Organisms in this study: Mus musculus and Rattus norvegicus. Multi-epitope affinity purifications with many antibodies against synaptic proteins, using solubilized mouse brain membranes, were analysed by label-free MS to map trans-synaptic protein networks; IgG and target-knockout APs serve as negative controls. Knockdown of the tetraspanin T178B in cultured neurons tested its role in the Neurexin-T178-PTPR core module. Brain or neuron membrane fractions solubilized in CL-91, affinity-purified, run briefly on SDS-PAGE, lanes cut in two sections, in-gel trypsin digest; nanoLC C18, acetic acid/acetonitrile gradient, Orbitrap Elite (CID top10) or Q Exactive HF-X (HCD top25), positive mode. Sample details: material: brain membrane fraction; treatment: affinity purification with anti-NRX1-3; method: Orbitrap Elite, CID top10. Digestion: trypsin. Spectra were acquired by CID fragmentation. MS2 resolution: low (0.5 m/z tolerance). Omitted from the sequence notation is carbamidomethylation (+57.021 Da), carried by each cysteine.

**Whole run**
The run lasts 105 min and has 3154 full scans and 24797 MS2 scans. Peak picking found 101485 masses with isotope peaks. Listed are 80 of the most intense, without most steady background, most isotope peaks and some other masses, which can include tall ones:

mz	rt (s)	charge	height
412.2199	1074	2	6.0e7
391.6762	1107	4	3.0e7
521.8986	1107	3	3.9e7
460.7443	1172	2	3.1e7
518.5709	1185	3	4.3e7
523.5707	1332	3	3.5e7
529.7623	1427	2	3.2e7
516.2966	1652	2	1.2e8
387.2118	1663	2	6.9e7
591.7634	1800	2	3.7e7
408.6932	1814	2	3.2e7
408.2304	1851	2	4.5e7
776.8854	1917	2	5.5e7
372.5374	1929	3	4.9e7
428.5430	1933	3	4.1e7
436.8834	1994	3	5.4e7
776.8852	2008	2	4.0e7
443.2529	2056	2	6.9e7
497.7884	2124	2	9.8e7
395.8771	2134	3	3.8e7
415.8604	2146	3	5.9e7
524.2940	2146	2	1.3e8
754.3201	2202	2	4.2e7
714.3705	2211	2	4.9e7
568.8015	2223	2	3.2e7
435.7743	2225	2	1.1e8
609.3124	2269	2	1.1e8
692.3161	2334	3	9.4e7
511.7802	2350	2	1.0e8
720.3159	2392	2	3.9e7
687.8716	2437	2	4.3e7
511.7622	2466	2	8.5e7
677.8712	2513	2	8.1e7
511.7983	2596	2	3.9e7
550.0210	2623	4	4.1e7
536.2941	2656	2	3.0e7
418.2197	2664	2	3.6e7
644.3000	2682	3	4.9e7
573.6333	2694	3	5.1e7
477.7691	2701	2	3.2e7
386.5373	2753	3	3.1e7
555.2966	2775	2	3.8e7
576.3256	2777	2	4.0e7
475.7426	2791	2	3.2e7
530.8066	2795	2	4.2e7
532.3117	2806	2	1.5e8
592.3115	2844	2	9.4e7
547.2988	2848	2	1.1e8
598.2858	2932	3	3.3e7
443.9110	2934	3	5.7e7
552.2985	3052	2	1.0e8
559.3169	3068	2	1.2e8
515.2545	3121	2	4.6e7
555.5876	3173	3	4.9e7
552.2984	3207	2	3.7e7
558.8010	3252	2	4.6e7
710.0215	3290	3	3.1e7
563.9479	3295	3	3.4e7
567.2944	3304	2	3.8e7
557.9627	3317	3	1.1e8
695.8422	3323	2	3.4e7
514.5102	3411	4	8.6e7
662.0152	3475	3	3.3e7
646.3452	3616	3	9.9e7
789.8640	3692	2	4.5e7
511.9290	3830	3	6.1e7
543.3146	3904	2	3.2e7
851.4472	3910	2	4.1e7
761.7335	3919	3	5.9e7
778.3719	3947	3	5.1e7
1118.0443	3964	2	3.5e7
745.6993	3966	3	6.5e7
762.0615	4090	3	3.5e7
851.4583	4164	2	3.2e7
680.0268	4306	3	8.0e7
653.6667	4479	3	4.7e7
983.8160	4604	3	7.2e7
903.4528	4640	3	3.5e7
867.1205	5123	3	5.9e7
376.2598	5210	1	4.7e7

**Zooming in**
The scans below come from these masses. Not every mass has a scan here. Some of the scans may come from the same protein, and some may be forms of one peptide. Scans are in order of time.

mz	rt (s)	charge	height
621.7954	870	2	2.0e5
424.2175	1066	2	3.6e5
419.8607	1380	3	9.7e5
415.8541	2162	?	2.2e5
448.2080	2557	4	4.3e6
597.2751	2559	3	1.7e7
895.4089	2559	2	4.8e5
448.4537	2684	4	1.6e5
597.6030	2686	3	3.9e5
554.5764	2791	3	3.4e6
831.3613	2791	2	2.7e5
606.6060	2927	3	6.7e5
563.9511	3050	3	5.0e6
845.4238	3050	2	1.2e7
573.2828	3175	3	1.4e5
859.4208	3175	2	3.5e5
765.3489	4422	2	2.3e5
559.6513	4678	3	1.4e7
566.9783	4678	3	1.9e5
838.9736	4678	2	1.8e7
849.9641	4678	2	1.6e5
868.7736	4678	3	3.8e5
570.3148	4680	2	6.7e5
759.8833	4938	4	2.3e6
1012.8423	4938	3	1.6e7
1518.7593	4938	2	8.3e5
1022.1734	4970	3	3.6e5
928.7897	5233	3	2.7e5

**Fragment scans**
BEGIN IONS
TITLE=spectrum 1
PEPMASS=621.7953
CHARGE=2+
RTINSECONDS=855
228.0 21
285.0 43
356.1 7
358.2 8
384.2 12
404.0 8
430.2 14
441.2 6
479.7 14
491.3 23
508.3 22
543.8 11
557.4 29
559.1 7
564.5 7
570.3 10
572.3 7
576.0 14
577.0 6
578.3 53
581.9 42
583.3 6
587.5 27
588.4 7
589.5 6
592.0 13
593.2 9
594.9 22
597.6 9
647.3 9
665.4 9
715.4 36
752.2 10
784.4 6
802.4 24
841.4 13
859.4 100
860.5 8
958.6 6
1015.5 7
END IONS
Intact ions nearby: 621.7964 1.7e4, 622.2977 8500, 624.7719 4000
Ion assignments: 859.4 [y8] | 578.3 [y5] | 285.0 [b4] | 715.4 [y6] | 802.4 [y7] | 491.3 [y4] | 508.3 [y10++] | 228.0 [b3] | 430.2 [y8++] | 479.7 [y9++] | 841.4 [y8-H2O] | 384.2 [b5] | 543.8 [y11++] | 752.2 [b9] | 647.3 [b8-H2O] | 665.4 [b8] | 358.2 [y6++] | 860.5 [y8 isotope] | 356.1 [a5] | 1015.5 [y10] | 572.3 [y12++] | 441.2 [b6] | 784.4 [y7-H2O] | 958.6 [y9]
Candidate: [Formyl]-AGAGVGSHSSTQR - 90%

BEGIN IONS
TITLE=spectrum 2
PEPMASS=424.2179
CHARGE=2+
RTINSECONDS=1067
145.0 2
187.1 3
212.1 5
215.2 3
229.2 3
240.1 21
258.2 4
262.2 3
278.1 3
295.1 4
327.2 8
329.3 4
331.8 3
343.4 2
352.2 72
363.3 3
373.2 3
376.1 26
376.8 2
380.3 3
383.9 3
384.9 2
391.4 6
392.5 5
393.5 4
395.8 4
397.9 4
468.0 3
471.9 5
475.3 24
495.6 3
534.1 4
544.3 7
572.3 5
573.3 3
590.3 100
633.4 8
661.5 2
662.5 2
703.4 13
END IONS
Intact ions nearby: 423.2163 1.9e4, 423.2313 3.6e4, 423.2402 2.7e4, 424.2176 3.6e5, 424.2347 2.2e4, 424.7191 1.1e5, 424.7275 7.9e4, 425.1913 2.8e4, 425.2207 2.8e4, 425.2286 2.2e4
Ion assignments: 590.3 [y5] | 352.2 [y6++] | 376.1 [y3] | 475.3 [y4] | 240.1 [b3-H2O] | 703.4 [y6] | 572.3 [y5-H2O] | 258.2 [b3] | 373.2 [b4] | 262.2 [y2] | 145.0 [b2]
Candidate: GSIS[Formyl]VNSR - 90%

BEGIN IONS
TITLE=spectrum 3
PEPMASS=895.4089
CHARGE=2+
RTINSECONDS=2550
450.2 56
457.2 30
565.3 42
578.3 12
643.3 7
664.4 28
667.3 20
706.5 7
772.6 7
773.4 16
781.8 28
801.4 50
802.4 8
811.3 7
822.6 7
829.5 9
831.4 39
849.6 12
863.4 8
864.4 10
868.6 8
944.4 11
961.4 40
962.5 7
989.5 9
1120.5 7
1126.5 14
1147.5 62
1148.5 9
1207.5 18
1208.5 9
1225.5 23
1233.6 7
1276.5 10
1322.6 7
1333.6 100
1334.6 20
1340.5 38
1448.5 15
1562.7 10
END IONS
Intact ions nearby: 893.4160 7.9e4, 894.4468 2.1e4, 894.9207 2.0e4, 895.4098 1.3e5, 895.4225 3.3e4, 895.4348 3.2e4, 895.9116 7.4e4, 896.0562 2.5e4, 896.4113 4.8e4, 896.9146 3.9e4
Ion assignments: 1333.6 [y10] | 1147.5 [y8] | 450.2 [y3] | 801.4 [y6] | 565.3 [y4] | 961.4 [y7] | 831.4 [y13++] | 1340.5 [b11] | 457.2 [b4] | 664.4 [y5] | 781.8 [y12++] | 1225.5 [b10] | 667.3 [y10++] | 1334.6 [y10 isotope] | 1207.5 [b10-H2O] | 1448.5 [y11] | 1126.5 [b9] | 944.4 [y7-NH3] | 1276.5 [y9] | 1562.7 [y12] | 829.5 [b7] | 1148.5 [y8 isotope] | 989.5 [b8] | 802.4 [y6 isotope] | 1322.6 [b11-H2O] | 811.3 [b7-H2O] | 643.3 [b6] | 962.5 [y7 isotope]
Candidate: KVNDGEWCHVDFQR - 99%

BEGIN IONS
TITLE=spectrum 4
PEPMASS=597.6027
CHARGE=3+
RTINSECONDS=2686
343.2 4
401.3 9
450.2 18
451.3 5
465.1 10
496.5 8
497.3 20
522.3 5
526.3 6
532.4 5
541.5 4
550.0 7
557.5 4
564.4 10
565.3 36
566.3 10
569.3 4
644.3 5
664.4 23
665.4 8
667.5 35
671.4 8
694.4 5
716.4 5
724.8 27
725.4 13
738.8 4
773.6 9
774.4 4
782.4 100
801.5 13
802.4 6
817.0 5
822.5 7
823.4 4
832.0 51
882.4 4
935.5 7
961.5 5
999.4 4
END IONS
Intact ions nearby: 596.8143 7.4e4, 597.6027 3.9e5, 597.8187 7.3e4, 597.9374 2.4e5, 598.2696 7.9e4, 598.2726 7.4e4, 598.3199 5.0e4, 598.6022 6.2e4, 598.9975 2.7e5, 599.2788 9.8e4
Relative to scan 3, the neutral mass is about 0.98 Da heavier. The peaks in common include scan 3's y3, y4, y5, y6, y7 and y10++.
Ion assignments: 782.4 [y12++] | 832.0 [y13++] | 565.3 [y4] | 667.5 [y10++] | 724.8 [y11++] | 664.4 [y5] | 497.3 [b5-H2O or b12+++] | 450.2 [y3] | 801.5 [y6] | 566.3 [y4 isotope] | 564.4 [b9++] | 773.6 [y12-H2O++] | 401.3 [y6++] | 671.4 [b11++] | 665.4 [y5 isotope] | 802.4 [y6 isotope] | 961.5 [y7] | 644.3 [b6] | 451.3 [y3 isotope] | 343.2 [b3]
Candidate: KVN[Deamidated]DGEWCHVDFQR - 98%

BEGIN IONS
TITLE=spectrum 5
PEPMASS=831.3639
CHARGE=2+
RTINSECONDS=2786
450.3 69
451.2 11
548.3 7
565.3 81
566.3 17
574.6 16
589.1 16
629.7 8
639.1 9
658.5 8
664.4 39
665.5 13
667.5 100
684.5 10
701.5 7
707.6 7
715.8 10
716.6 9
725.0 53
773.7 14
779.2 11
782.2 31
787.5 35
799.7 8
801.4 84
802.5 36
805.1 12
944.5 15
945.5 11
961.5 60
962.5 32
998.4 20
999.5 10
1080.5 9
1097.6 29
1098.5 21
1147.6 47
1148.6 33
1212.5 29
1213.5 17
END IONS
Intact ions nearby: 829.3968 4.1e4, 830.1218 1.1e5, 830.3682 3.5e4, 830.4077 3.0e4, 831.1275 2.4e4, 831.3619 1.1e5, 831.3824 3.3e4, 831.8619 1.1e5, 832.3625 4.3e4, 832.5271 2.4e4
Compared with scan 3, the neutral mass is about 128.09 Da lighter. Recurring here: that scan's y3, y4, y5, y6, y7, y8, y10++ and y12++. Shifted by that mass: scan 3's b7 to 701.5 (b6 here), b9 to 998.4 (b8 here), b10 to 1097.6 (b9 here), b11 to 1212.5 (b10 here).
Ion assignments: 667.5 [y10++] | 801.4 [y6] | 565.3 [y4] | 450.3 [y3] | 961.5 [y7] | 725.0 [y11++] | 1147.6 [y8] | 664.4 [y5] | 802.5 [y6 isotope] | 1148.6 [y8 isotope] | 962.5 [y7 isotope] | 782.2 [y12++] | 1097.6 [b9] | 1212.5 [b10] | 1098.5 [b9 isotope] | 998.4 [b8] | 1213.5 [b10 isotope] | 566.3 [y4 isotope] | 574.6 [y8++] | 944.5 [y7-NH3] | 665.5 [y5 isotope] | 945.5 [y7-NH3 isotope] | 451.2 [y3 isotope] | 999.5 [b8 isotope] | 639.1 [y9++] | 1080.5 [b9-NH3] | 658.5 [y10-H2O++] | 548.3 [y4-NH3] | 701.5 [b6]
Candidate: VNDGEWCHVDFQR - 99%

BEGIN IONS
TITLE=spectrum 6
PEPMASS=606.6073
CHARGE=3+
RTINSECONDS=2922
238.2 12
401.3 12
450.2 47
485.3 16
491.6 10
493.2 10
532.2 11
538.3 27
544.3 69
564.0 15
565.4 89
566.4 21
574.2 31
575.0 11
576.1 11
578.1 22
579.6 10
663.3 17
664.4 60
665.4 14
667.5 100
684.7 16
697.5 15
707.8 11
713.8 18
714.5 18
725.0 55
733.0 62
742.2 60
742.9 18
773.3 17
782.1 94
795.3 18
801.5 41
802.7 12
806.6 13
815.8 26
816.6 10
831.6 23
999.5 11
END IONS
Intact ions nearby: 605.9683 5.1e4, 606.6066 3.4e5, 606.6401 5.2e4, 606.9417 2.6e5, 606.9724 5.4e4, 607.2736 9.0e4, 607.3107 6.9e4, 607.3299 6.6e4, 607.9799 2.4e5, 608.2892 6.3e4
Relative to scan 3, this peptide measures about 28.00 Da heavier. Recurring here: scan 3's y3, y4, y5, y6, y10++, y12++ and y13++. Moved by the same mass: scan 3's b4 to 485.3.
Ion assignments: 667.5 [y10++] | 782.1 [y12++] | 565.4 [y4] | 664.4 [y5] | 725.0 [y11++] | 450.2 [y3] | 801.5 [y6] | 574.2 [y8++] | 831.6 [y13++] | 578.1 [b9++] | 566.4 [y4 isotope] | 485.3 [b4] | 665.4 [y5 isotope] | 238.2 [b2-H2O] | 802.7 [y6 isotope] | 401.3 [y6++] | 999.5 [b8-H2O]
Candidate: [Formyl]-KVNDGEWCHVDFQR - 65%; K[Formyl]VNDGEWCHVDFQR - 20%
Localization is not certain.

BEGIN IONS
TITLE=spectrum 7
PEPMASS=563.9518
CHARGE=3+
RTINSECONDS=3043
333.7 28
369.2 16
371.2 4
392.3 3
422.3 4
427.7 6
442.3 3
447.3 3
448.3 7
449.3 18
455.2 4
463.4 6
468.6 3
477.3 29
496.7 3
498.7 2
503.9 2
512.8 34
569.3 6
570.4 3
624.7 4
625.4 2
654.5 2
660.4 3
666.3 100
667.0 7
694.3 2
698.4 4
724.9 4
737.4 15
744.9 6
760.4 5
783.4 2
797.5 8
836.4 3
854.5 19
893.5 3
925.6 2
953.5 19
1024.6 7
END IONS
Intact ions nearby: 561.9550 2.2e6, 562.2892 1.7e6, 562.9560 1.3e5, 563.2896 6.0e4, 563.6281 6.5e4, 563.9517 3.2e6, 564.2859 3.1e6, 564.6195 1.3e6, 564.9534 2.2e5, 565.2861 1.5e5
Ion assignments: 666.3 [y5] | 512.8 [b12++] | 477.3 [b11++] | 333.7 [y5++] | 953.5 [b11] | 854.5 [b10] | 369.2 [y6++] | 737.4 [y6] | 797.5 [b9] | 1024.6 [b12] | 569.3 [y4] | 760.4 [y15++] | 698.4 [b8] | 422.3 [y3] | 724.9 [y14++] | 624.7 [y12++] | 371.2 [b4] | 660.4 [y13++] | 442.3 [b5] | 447.3 [y8++] | 496.7 [y9++] | 893.5 [y8] | 503.9 [b12-H2O++]
Candidate: GLAEAQGAVGVAPFCSR - 99%

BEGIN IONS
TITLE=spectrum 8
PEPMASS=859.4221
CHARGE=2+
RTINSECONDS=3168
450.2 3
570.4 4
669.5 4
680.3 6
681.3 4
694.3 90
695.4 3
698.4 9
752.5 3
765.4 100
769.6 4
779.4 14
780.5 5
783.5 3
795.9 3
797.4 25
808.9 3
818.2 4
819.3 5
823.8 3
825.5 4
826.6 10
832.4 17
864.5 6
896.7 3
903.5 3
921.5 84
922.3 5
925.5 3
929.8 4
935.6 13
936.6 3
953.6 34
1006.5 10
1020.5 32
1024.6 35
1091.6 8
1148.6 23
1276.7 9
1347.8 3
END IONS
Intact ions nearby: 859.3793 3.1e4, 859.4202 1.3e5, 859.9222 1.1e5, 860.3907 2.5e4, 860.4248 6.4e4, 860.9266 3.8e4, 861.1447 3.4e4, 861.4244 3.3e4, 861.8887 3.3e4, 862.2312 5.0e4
Against scan 7, the neutral mass is about 28.00 Da heavier. The peaks in common include scan 7's b8, b9, b11 and b12. Shifted by that mass: that scan's y3 to 450.2, y5 to 694.3, y6 to 765.4, y8 to 921.5.
Ion assignments: 765.4 [y6] | 694.3 [y5] | 921.5 [y8] | 1024.6 [b12] | 953.6 [b11] | 1020.5 [y9] | 797.4 [b9] | 1148.6 [y11] | 779.4 [b9-H2O] | 935.6 [b11-H2O] | 1006.5 [b12-H2O] | 698.4 [b8] | 1276.7 [y12] | 1091.6 [y10] | 680.3 [b8-H2O] | 864.5 [y7] | 922.3 [y8 isotope] | 570.4 [b6] | 695.4 [y5 isotope] | 903.5 [y8-H2O] | 450.2 [y3] | 925.5 [a11]
Candidate: GLAEAQGAVGVAPFCS[Formyl]R - 85%

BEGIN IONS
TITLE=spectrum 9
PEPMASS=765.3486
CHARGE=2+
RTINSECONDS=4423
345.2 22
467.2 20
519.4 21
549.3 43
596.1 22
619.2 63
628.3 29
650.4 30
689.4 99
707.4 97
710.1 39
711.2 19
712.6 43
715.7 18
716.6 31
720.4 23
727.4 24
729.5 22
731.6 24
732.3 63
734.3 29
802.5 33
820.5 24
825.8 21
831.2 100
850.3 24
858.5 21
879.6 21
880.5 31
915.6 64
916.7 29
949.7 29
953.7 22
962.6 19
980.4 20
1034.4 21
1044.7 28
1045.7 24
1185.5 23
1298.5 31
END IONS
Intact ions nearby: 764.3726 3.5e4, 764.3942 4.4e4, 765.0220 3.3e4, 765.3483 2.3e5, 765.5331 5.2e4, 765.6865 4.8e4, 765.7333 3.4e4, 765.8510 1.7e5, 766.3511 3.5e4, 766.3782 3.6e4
Ion assignments: 707.4 [y7] | 549.3 [y5] | 710.1 [b5] | 1298.5 [b11] | 650.4 [y6] | 628.3 [y11++] | 820.5 [y8] | 1185.5 [b10] | 345.2 [y3] | 980.4 [y9] | 962.6 [y9-H2O] | 711.2 [b5 isotope]
Candidate: [Formyl]-FVCDCIGTGFLGR - 90%

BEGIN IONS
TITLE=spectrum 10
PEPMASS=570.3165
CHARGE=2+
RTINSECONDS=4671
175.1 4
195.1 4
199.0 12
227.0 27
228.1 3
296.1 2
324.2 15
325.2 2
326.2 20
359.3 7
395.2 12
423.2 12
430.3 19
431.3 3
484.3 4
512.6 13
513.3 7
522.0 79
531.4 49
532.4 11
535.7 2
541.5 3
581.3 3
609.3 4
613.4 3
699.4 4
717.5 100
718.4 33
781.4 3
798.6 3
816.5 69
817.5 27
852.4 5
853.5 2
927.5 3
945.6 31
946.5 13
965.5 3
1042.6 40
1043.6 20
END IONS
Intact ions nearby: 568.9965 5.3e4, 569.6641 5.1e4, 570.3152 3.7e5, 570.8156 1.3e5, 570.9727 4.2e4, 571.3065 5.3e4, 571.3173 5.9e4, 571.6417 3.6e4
Ion assignments: 717.5 [y6] | 522.0 [y9++] | 816.5 [y7] | 531.4 [y5] | 1042.6 [y9] | 718.4 [y6 isotope] | 945.6 [y8] | 817.5 [y7 isotope] | 1043.6 [y9 isotope] | 430.3 [y4] | 324.2 [b3] | 946.5 [y8 isotope] | 395.2 [a4] | 423.2 [b4] | 532.4 [y5 isotope] | 513.3 [y5-H2O] | 359.3 [y3] | 852.4 [b8] | 609.3 [b5] | 195.1 [b2] | 175.1 [y1] | 699.4 [y6-H2O] | 927.5 [y8-H2O] | 431.3 [y4 isotope] | 798.6 [y7-H2O] | 581.3 [a5] | 965.5 [b9] | 781.4 [b7] | 853.5 [b8 isotope] | 296.1 [a3]
Candidate: PPEVWTAALR - 99%

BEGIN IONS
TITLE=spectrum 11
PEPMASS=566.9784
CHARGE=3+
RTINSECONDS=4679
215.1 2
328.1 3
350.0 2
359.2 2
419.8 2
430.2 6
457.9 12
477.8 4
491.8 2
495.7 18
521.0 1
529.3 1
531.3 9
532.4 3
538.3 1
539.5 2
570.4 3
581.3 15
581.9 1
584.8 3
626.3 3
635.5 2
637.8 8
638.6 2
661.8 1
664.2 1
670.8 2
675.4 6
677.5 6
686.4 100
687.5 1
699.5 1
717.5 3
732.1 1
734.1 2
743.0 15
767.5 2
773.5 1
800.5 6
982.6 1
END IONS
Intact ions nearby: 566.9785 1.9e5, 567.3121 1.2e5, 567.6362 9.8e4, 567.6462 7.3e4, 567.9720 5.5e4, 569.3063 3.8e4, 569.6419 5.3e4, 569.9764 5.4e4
Against scan 10, the neutral mass is about 559.29 Da heavier. Recurring here: scan 10's y3, y4, y5 and y6.
Ion assignments: 686.4 [y12++] | 581.3 [y10++] | 743.0 [y13++] | 531.3 [y5] | 637.8 [y11++] | 800.5 [y14++] | 677.5 [y12-H2O++] | 430.2 [y4] | 626.3 [b11-H2O++] | 717.5 [y6] | 328.1 [b3] | 532.4 [y5 isotope] | 584.8 [b10++] | 359.2 [y3]
Candidate: VDLPLPPEVWTAALR with a sodium ion in place of a proton (+21.982 Da) (unlocalised) - 90%

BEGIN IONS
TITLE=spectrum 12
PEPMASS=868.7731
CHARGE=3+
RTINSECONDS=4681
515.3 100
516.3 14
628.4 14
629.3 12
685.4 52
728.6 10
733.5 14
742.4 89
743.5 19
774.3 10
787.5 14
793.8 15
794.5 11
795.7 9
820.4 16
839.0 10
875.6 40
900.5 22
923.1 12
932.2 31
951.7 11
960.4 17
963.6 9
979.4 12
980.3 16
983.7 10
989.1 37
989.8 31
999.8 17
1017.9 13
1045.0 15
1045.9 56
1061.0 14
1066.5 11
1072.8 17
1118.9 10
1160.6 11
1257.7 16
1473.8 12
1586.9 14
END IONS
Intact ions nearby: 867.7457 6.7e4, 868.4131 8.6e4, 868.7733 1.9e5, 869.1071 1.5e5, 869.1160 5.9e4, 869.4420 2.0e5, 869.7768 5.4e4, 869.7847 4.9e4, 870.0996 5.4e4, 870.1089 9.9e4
Ion assignments: 515.3 [y5] | 742.4 [y8] | 1045.9 [b20++] | 685.4 [y7] | 875.6 [b16++] | 989.1 [b19++] | 932.2 [b17++] | 900.5 [b9] | 743.5 [y8 isotope] | 960.4 [b18++] | 1257.7 [b12] | 980.3 [b19-H2O++] | 793.8 [b15++] | 787.5 [b8] | 516.3 [y5 isotope] | 1586.9 [b15] | 628.4 [y6] | 1473.8 [b14] | 923.1 [b17-H2O++] | 951.7 [b18-H2O++] | 1160.6 [y22++] | 728.6 [b14-H2O++]
Candidate: LATGESEVLDLESELYLGGLPEGGR - 90%

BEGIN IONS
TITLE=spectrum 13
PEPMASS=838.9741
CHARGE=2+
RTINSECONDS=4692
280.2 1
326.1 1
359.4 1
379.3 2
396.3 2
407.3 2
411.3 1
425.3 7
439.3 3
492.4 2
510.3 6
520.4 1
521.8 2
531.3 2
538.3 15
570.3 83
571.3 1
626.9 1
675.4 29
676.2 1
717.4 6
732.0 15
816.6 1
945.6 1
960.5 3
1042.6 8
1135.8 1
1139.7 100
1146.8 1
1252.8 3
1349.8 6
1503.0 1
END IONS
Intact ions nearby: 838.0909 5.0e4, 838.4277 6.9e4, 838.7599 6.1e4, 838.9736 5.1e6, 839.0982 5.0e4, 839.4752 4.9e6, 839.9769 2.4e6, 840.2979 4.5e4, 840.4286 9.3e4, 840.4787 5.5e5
Against scan 11, this peptide measures about 21.98 Da lighter. Recurring here: that scan's y5 and y6. Moved by the same mass, divided by the ion's charge: scan 11's y10++ to 570.3, y12++ to 675.4, y13++ to 732.0.
Ion assignments: 1139.7 [y10] | 570.3 [y10++] | 675.4 [y12++] | 732.0 [y13++] | 538.3 [b5] | 1042.6 [y9] | 425.3 [b4] | 510.3 [a5] | 1349.8 [y12] | 717.4 [y6] | 1252.8 [y11] | 960.5 [b9] | 531.3 [y5] | 407.3 [b4-H2O] | 1503.0 [b14] | 520.4 [b5-H2O]
Candidate: VDLPLPPEVWTAALR - 99%

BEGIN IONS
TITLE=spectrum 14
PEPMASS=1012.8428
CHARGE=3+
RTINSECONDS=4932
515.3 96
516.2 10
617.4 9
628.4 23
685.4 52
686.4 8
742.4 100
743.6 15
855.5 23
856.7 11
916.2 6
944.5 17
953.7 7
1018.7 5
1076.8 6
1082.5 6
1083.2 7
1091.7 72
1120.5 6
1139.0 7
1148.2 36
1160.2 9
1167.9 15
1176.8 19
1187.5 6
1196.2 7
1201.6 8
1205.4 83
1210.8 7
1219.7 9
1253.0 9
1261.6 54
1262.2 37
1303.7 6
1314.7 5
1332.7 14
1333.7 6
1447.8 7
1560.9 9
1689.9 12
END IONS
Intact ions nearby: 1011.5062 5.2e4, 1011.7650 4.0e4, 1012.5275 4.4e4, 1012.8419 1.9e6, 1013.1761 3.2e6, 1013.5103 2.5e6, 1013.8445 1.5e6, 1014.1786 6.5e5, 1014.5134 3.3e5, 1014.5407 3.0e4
Against scan 12, the neutral mass is about 432.21 Da heavier. Recurring here: scan 12's y5, y6, y7, y8 and y22++. Moved by the same mass, divided by the ion's charge: scan 12's b8 to 1219.7 (b12 here), b9 to 1332.7 (b13 here), b12 to 1689.9 (b16 here), b16++ to 1091.7 (b20++ here), b17++ to 1148.2 (b21++ here).
Ion assignments: 742.4 [y8] | 515.3 [y5] | 1205.4 [b23++] | 1091.7 [b20++] | 1261.6 [b24++] | 685.4 [y7] | 1148.2 [b21++] | 855.5 [y9] | 628.4 [y6] | 1176.8 [b22++] | 944.5 [b18-H2O++] | 1167.9 [b22-H2O++] | 743.6 [y8 isotope] | 1332.7 [b13] | 1689.9 [b16] | 856.7 [y9 isotope] | 516.2 [y5 isotope] | 617.4 [b6] | 1160.2 [y22++] | 1219.7 [b12] | 1560.9 [b15] | 686.4 [y7 isotope] | 953.7 [b18++] | 1139.0 [b21-H2O++] | 1447.8 [b14] | 1196.2 [b23-H2O++] | 1210.8 [y23++] | 1120.5 [b11] | 1082.5 [b20-H2O++] | 1333.7 [b13 isotope] | 1314.7 [b13-H2O] | 1018.7 [y10]
Candidate: STPFLATGESEVLDLESELYLGGLPEGGR - 99%

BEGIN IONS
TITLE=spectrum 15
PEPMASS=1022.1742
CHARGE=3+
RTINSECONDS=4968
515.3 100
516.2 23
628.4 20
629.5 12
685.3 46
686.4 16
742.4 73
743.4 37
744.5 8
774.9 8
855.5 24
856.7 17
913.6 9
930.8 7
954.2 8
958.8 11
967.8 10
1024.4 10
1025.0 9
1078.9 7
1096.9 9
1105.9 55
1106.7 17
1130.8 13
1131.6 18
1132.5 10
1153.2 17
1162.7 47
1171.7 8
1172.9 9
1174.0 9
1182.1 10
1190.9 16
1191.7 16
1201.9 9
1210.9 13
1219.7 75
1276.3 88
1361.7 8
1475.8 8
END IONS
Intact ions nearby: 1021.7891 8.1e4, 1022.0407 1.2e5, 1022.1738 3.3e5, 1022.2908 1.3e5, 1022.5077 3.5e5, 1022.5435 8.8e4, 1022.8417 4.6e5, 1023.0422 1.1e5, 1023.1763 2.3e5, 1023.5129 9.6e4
Ion assignments: 515.3 [y5] | 742.4 [y8] | 1105.9 [b20++] | 685.3 [y7] | 743.4 [y8 isotope] | 855.5 [y9] | 516.2 [y5 isotope] | 628.4 [y6] | 1131.6 [y11] | 1153.2 [b21-H2O++] | 1190.9 [b22++] | 1191.7 [a12] | 686.4 [y7 isotope] | 967.8 [b18++] | 1024.4 [b19++] | 1132.5 [y11 isotope] | 1174.0 [y22++]
Candidate: STPFLATGESEVLDLES[Formyl]ELYLGGLPEGGR - 15%; [Formyl]-STPFLATGESEVLDLESELYLGGLPEGGR - 5%; STPFLATGES[Formyl]EVLDLESELYLGGLPEGGR - 5%; S[Formyl]TPFLATGESEVLDLESELYLGGLPEGGR - 5%
Localization is not certain.

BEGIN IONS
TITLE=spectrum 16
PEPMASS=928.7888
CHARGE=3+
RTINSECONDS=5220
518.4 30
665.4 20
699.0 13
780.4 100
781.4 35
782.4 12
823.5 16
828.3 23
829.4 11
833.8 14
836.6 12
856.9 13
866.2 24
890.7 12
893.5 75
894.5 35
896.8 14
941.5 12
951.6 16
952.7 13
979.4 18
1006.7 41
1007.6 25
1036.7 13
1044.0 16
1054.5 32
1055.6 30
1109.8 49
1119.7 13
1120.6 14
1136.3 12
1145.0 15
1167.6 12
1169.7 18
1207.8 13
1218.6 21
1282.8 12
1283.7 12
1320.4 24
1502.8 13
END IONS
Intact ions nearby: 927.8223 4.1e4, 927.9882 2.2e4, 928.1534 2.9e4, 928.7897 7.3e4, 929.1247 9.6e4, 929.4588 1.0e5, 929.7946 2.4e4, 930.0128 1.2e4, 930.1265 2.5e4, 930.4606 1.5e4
Ion assignments: 780.4 [y8] | 893.5 [y9] | 1006.7 [y10] | 894.5 [y9 isotope] | 781.4 [y8 isotope] | 1054.5 [b9] | 518.4 [y6] | 1007.6 [y10 isotope] | 866.2 [y16++] | 828.3 [b7] | 665.4 [y7] | 1169.7 [b10] | 979.4 [y18++] | 1145.0 [y21++] | 833.8 [b14++] | 1119.7 [y11] | 1036.7 [b9-H2O] | 1502.8 [b13] | 941.5 [b8] | 1282.8 [y12] | 829.4 [b7 isotope]
Candidate: ADYFAMELLDGYLYLLLDM[Oxidation]GSGGIK - 99%

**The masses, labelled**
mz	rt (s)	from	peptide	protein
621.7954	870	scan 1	[Formyl]-AGAGVGSHSSTQR	Nrxn2
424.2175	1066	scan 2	GSIS[Formyl]VNSR	Nrxn2
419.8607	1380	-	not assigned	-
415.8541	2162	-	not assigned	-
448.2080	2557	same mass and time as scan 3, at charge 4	KVNDGEWCHVDFQR	Nrxn2
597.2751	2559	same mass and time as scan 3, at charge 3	KVNDGEWCHVDFQR	Nrxn2
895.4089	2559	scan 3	KVNDGEWCHVDFQR	Nrxn2
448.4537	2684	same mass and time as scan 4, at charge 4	KVN[Deamidated]DGEWCHVDFQR	Nrxn2
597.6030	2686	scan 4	KVN[Deamidated]DGEWCHVDFQR	Nrxn2
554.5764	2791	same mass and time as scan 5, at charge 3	VNDGEWCHVDFQR	Nrxn2
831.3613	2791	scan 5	VNDGEWCHVDFQR	Nrxn2
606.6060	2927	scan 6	[Formyl]-KVNDGEWCHVDFQR (site uncertain)	Nrxn2
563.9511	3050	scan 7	GLAEAQGAVGVAPFCSR	Nrxn2
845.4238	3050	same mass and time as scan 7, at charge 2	GLAEAQGAVGVAPFCSR	Nrxn2
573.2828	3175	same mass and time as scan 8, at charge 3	GLAEAQGAVGVAPFCS[Formyl]R	Nrxn2
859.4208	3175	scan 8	GLAEAQGAVGVAPFCS[Formyl]R	Nrxn2
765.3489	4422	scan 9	[Formyl]-FVCDCIGTGFLGR	Nrxn2
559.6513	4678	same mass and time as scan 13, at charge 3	VDLPLPPEVWTAALR	Nrxn2
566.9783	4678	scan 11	VDLPLPPEVWTAALR and a sodium ion in place of a proton (+21.982 Da), position not fixed by the fragments	Nrxn2
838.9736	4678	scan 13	VDLPLPPEVWTAALR	Nrxn2
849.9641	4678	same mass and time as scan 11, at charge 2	VDLPLPPEVWTAALR plus a sodium ion in place of a proton (+21.982 Da), site not determined	Nrxn2
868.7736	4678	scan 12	LATGESEVLDLESELYLGGLPEGGR	Nrxn2
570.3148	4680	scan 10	PPEVWTAALR	Nrxn2
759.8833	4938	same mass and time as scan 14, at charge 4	STPFLATGESEVLDLESELYLGGLPEGGR	Nrxn2
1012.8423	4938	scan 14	STPFLATGESEVLDLESELYLGGLPEGGR	Nrxn2
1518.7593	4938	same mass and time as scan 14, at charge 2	STPFLATGESEVLDLESELYLGGLPEGGR	Nrxn2
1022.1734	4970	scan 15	STPFLATGESEVLDLES[Formyl]ELYLGGLPEGGR (only a guess)	Nrxn2, if the peptide is right
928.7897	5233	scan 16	ADYFAMELLDGYLYLLLDM[Oxidation]GSGGIK	Nrxn2

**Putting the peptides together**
- Scans 1, 2, 3, 4, 5, 6, 7, 8, 9, 10, 11, 12, 13, 14 and 16: 11 peptides of Neurexin-2 (Nrxn2, E9Q7X7). These scans cover residues 538-575, 582-595, 600-651, 672-688 and 712-724 of its 1710 residues. Scan 15 may belong here too.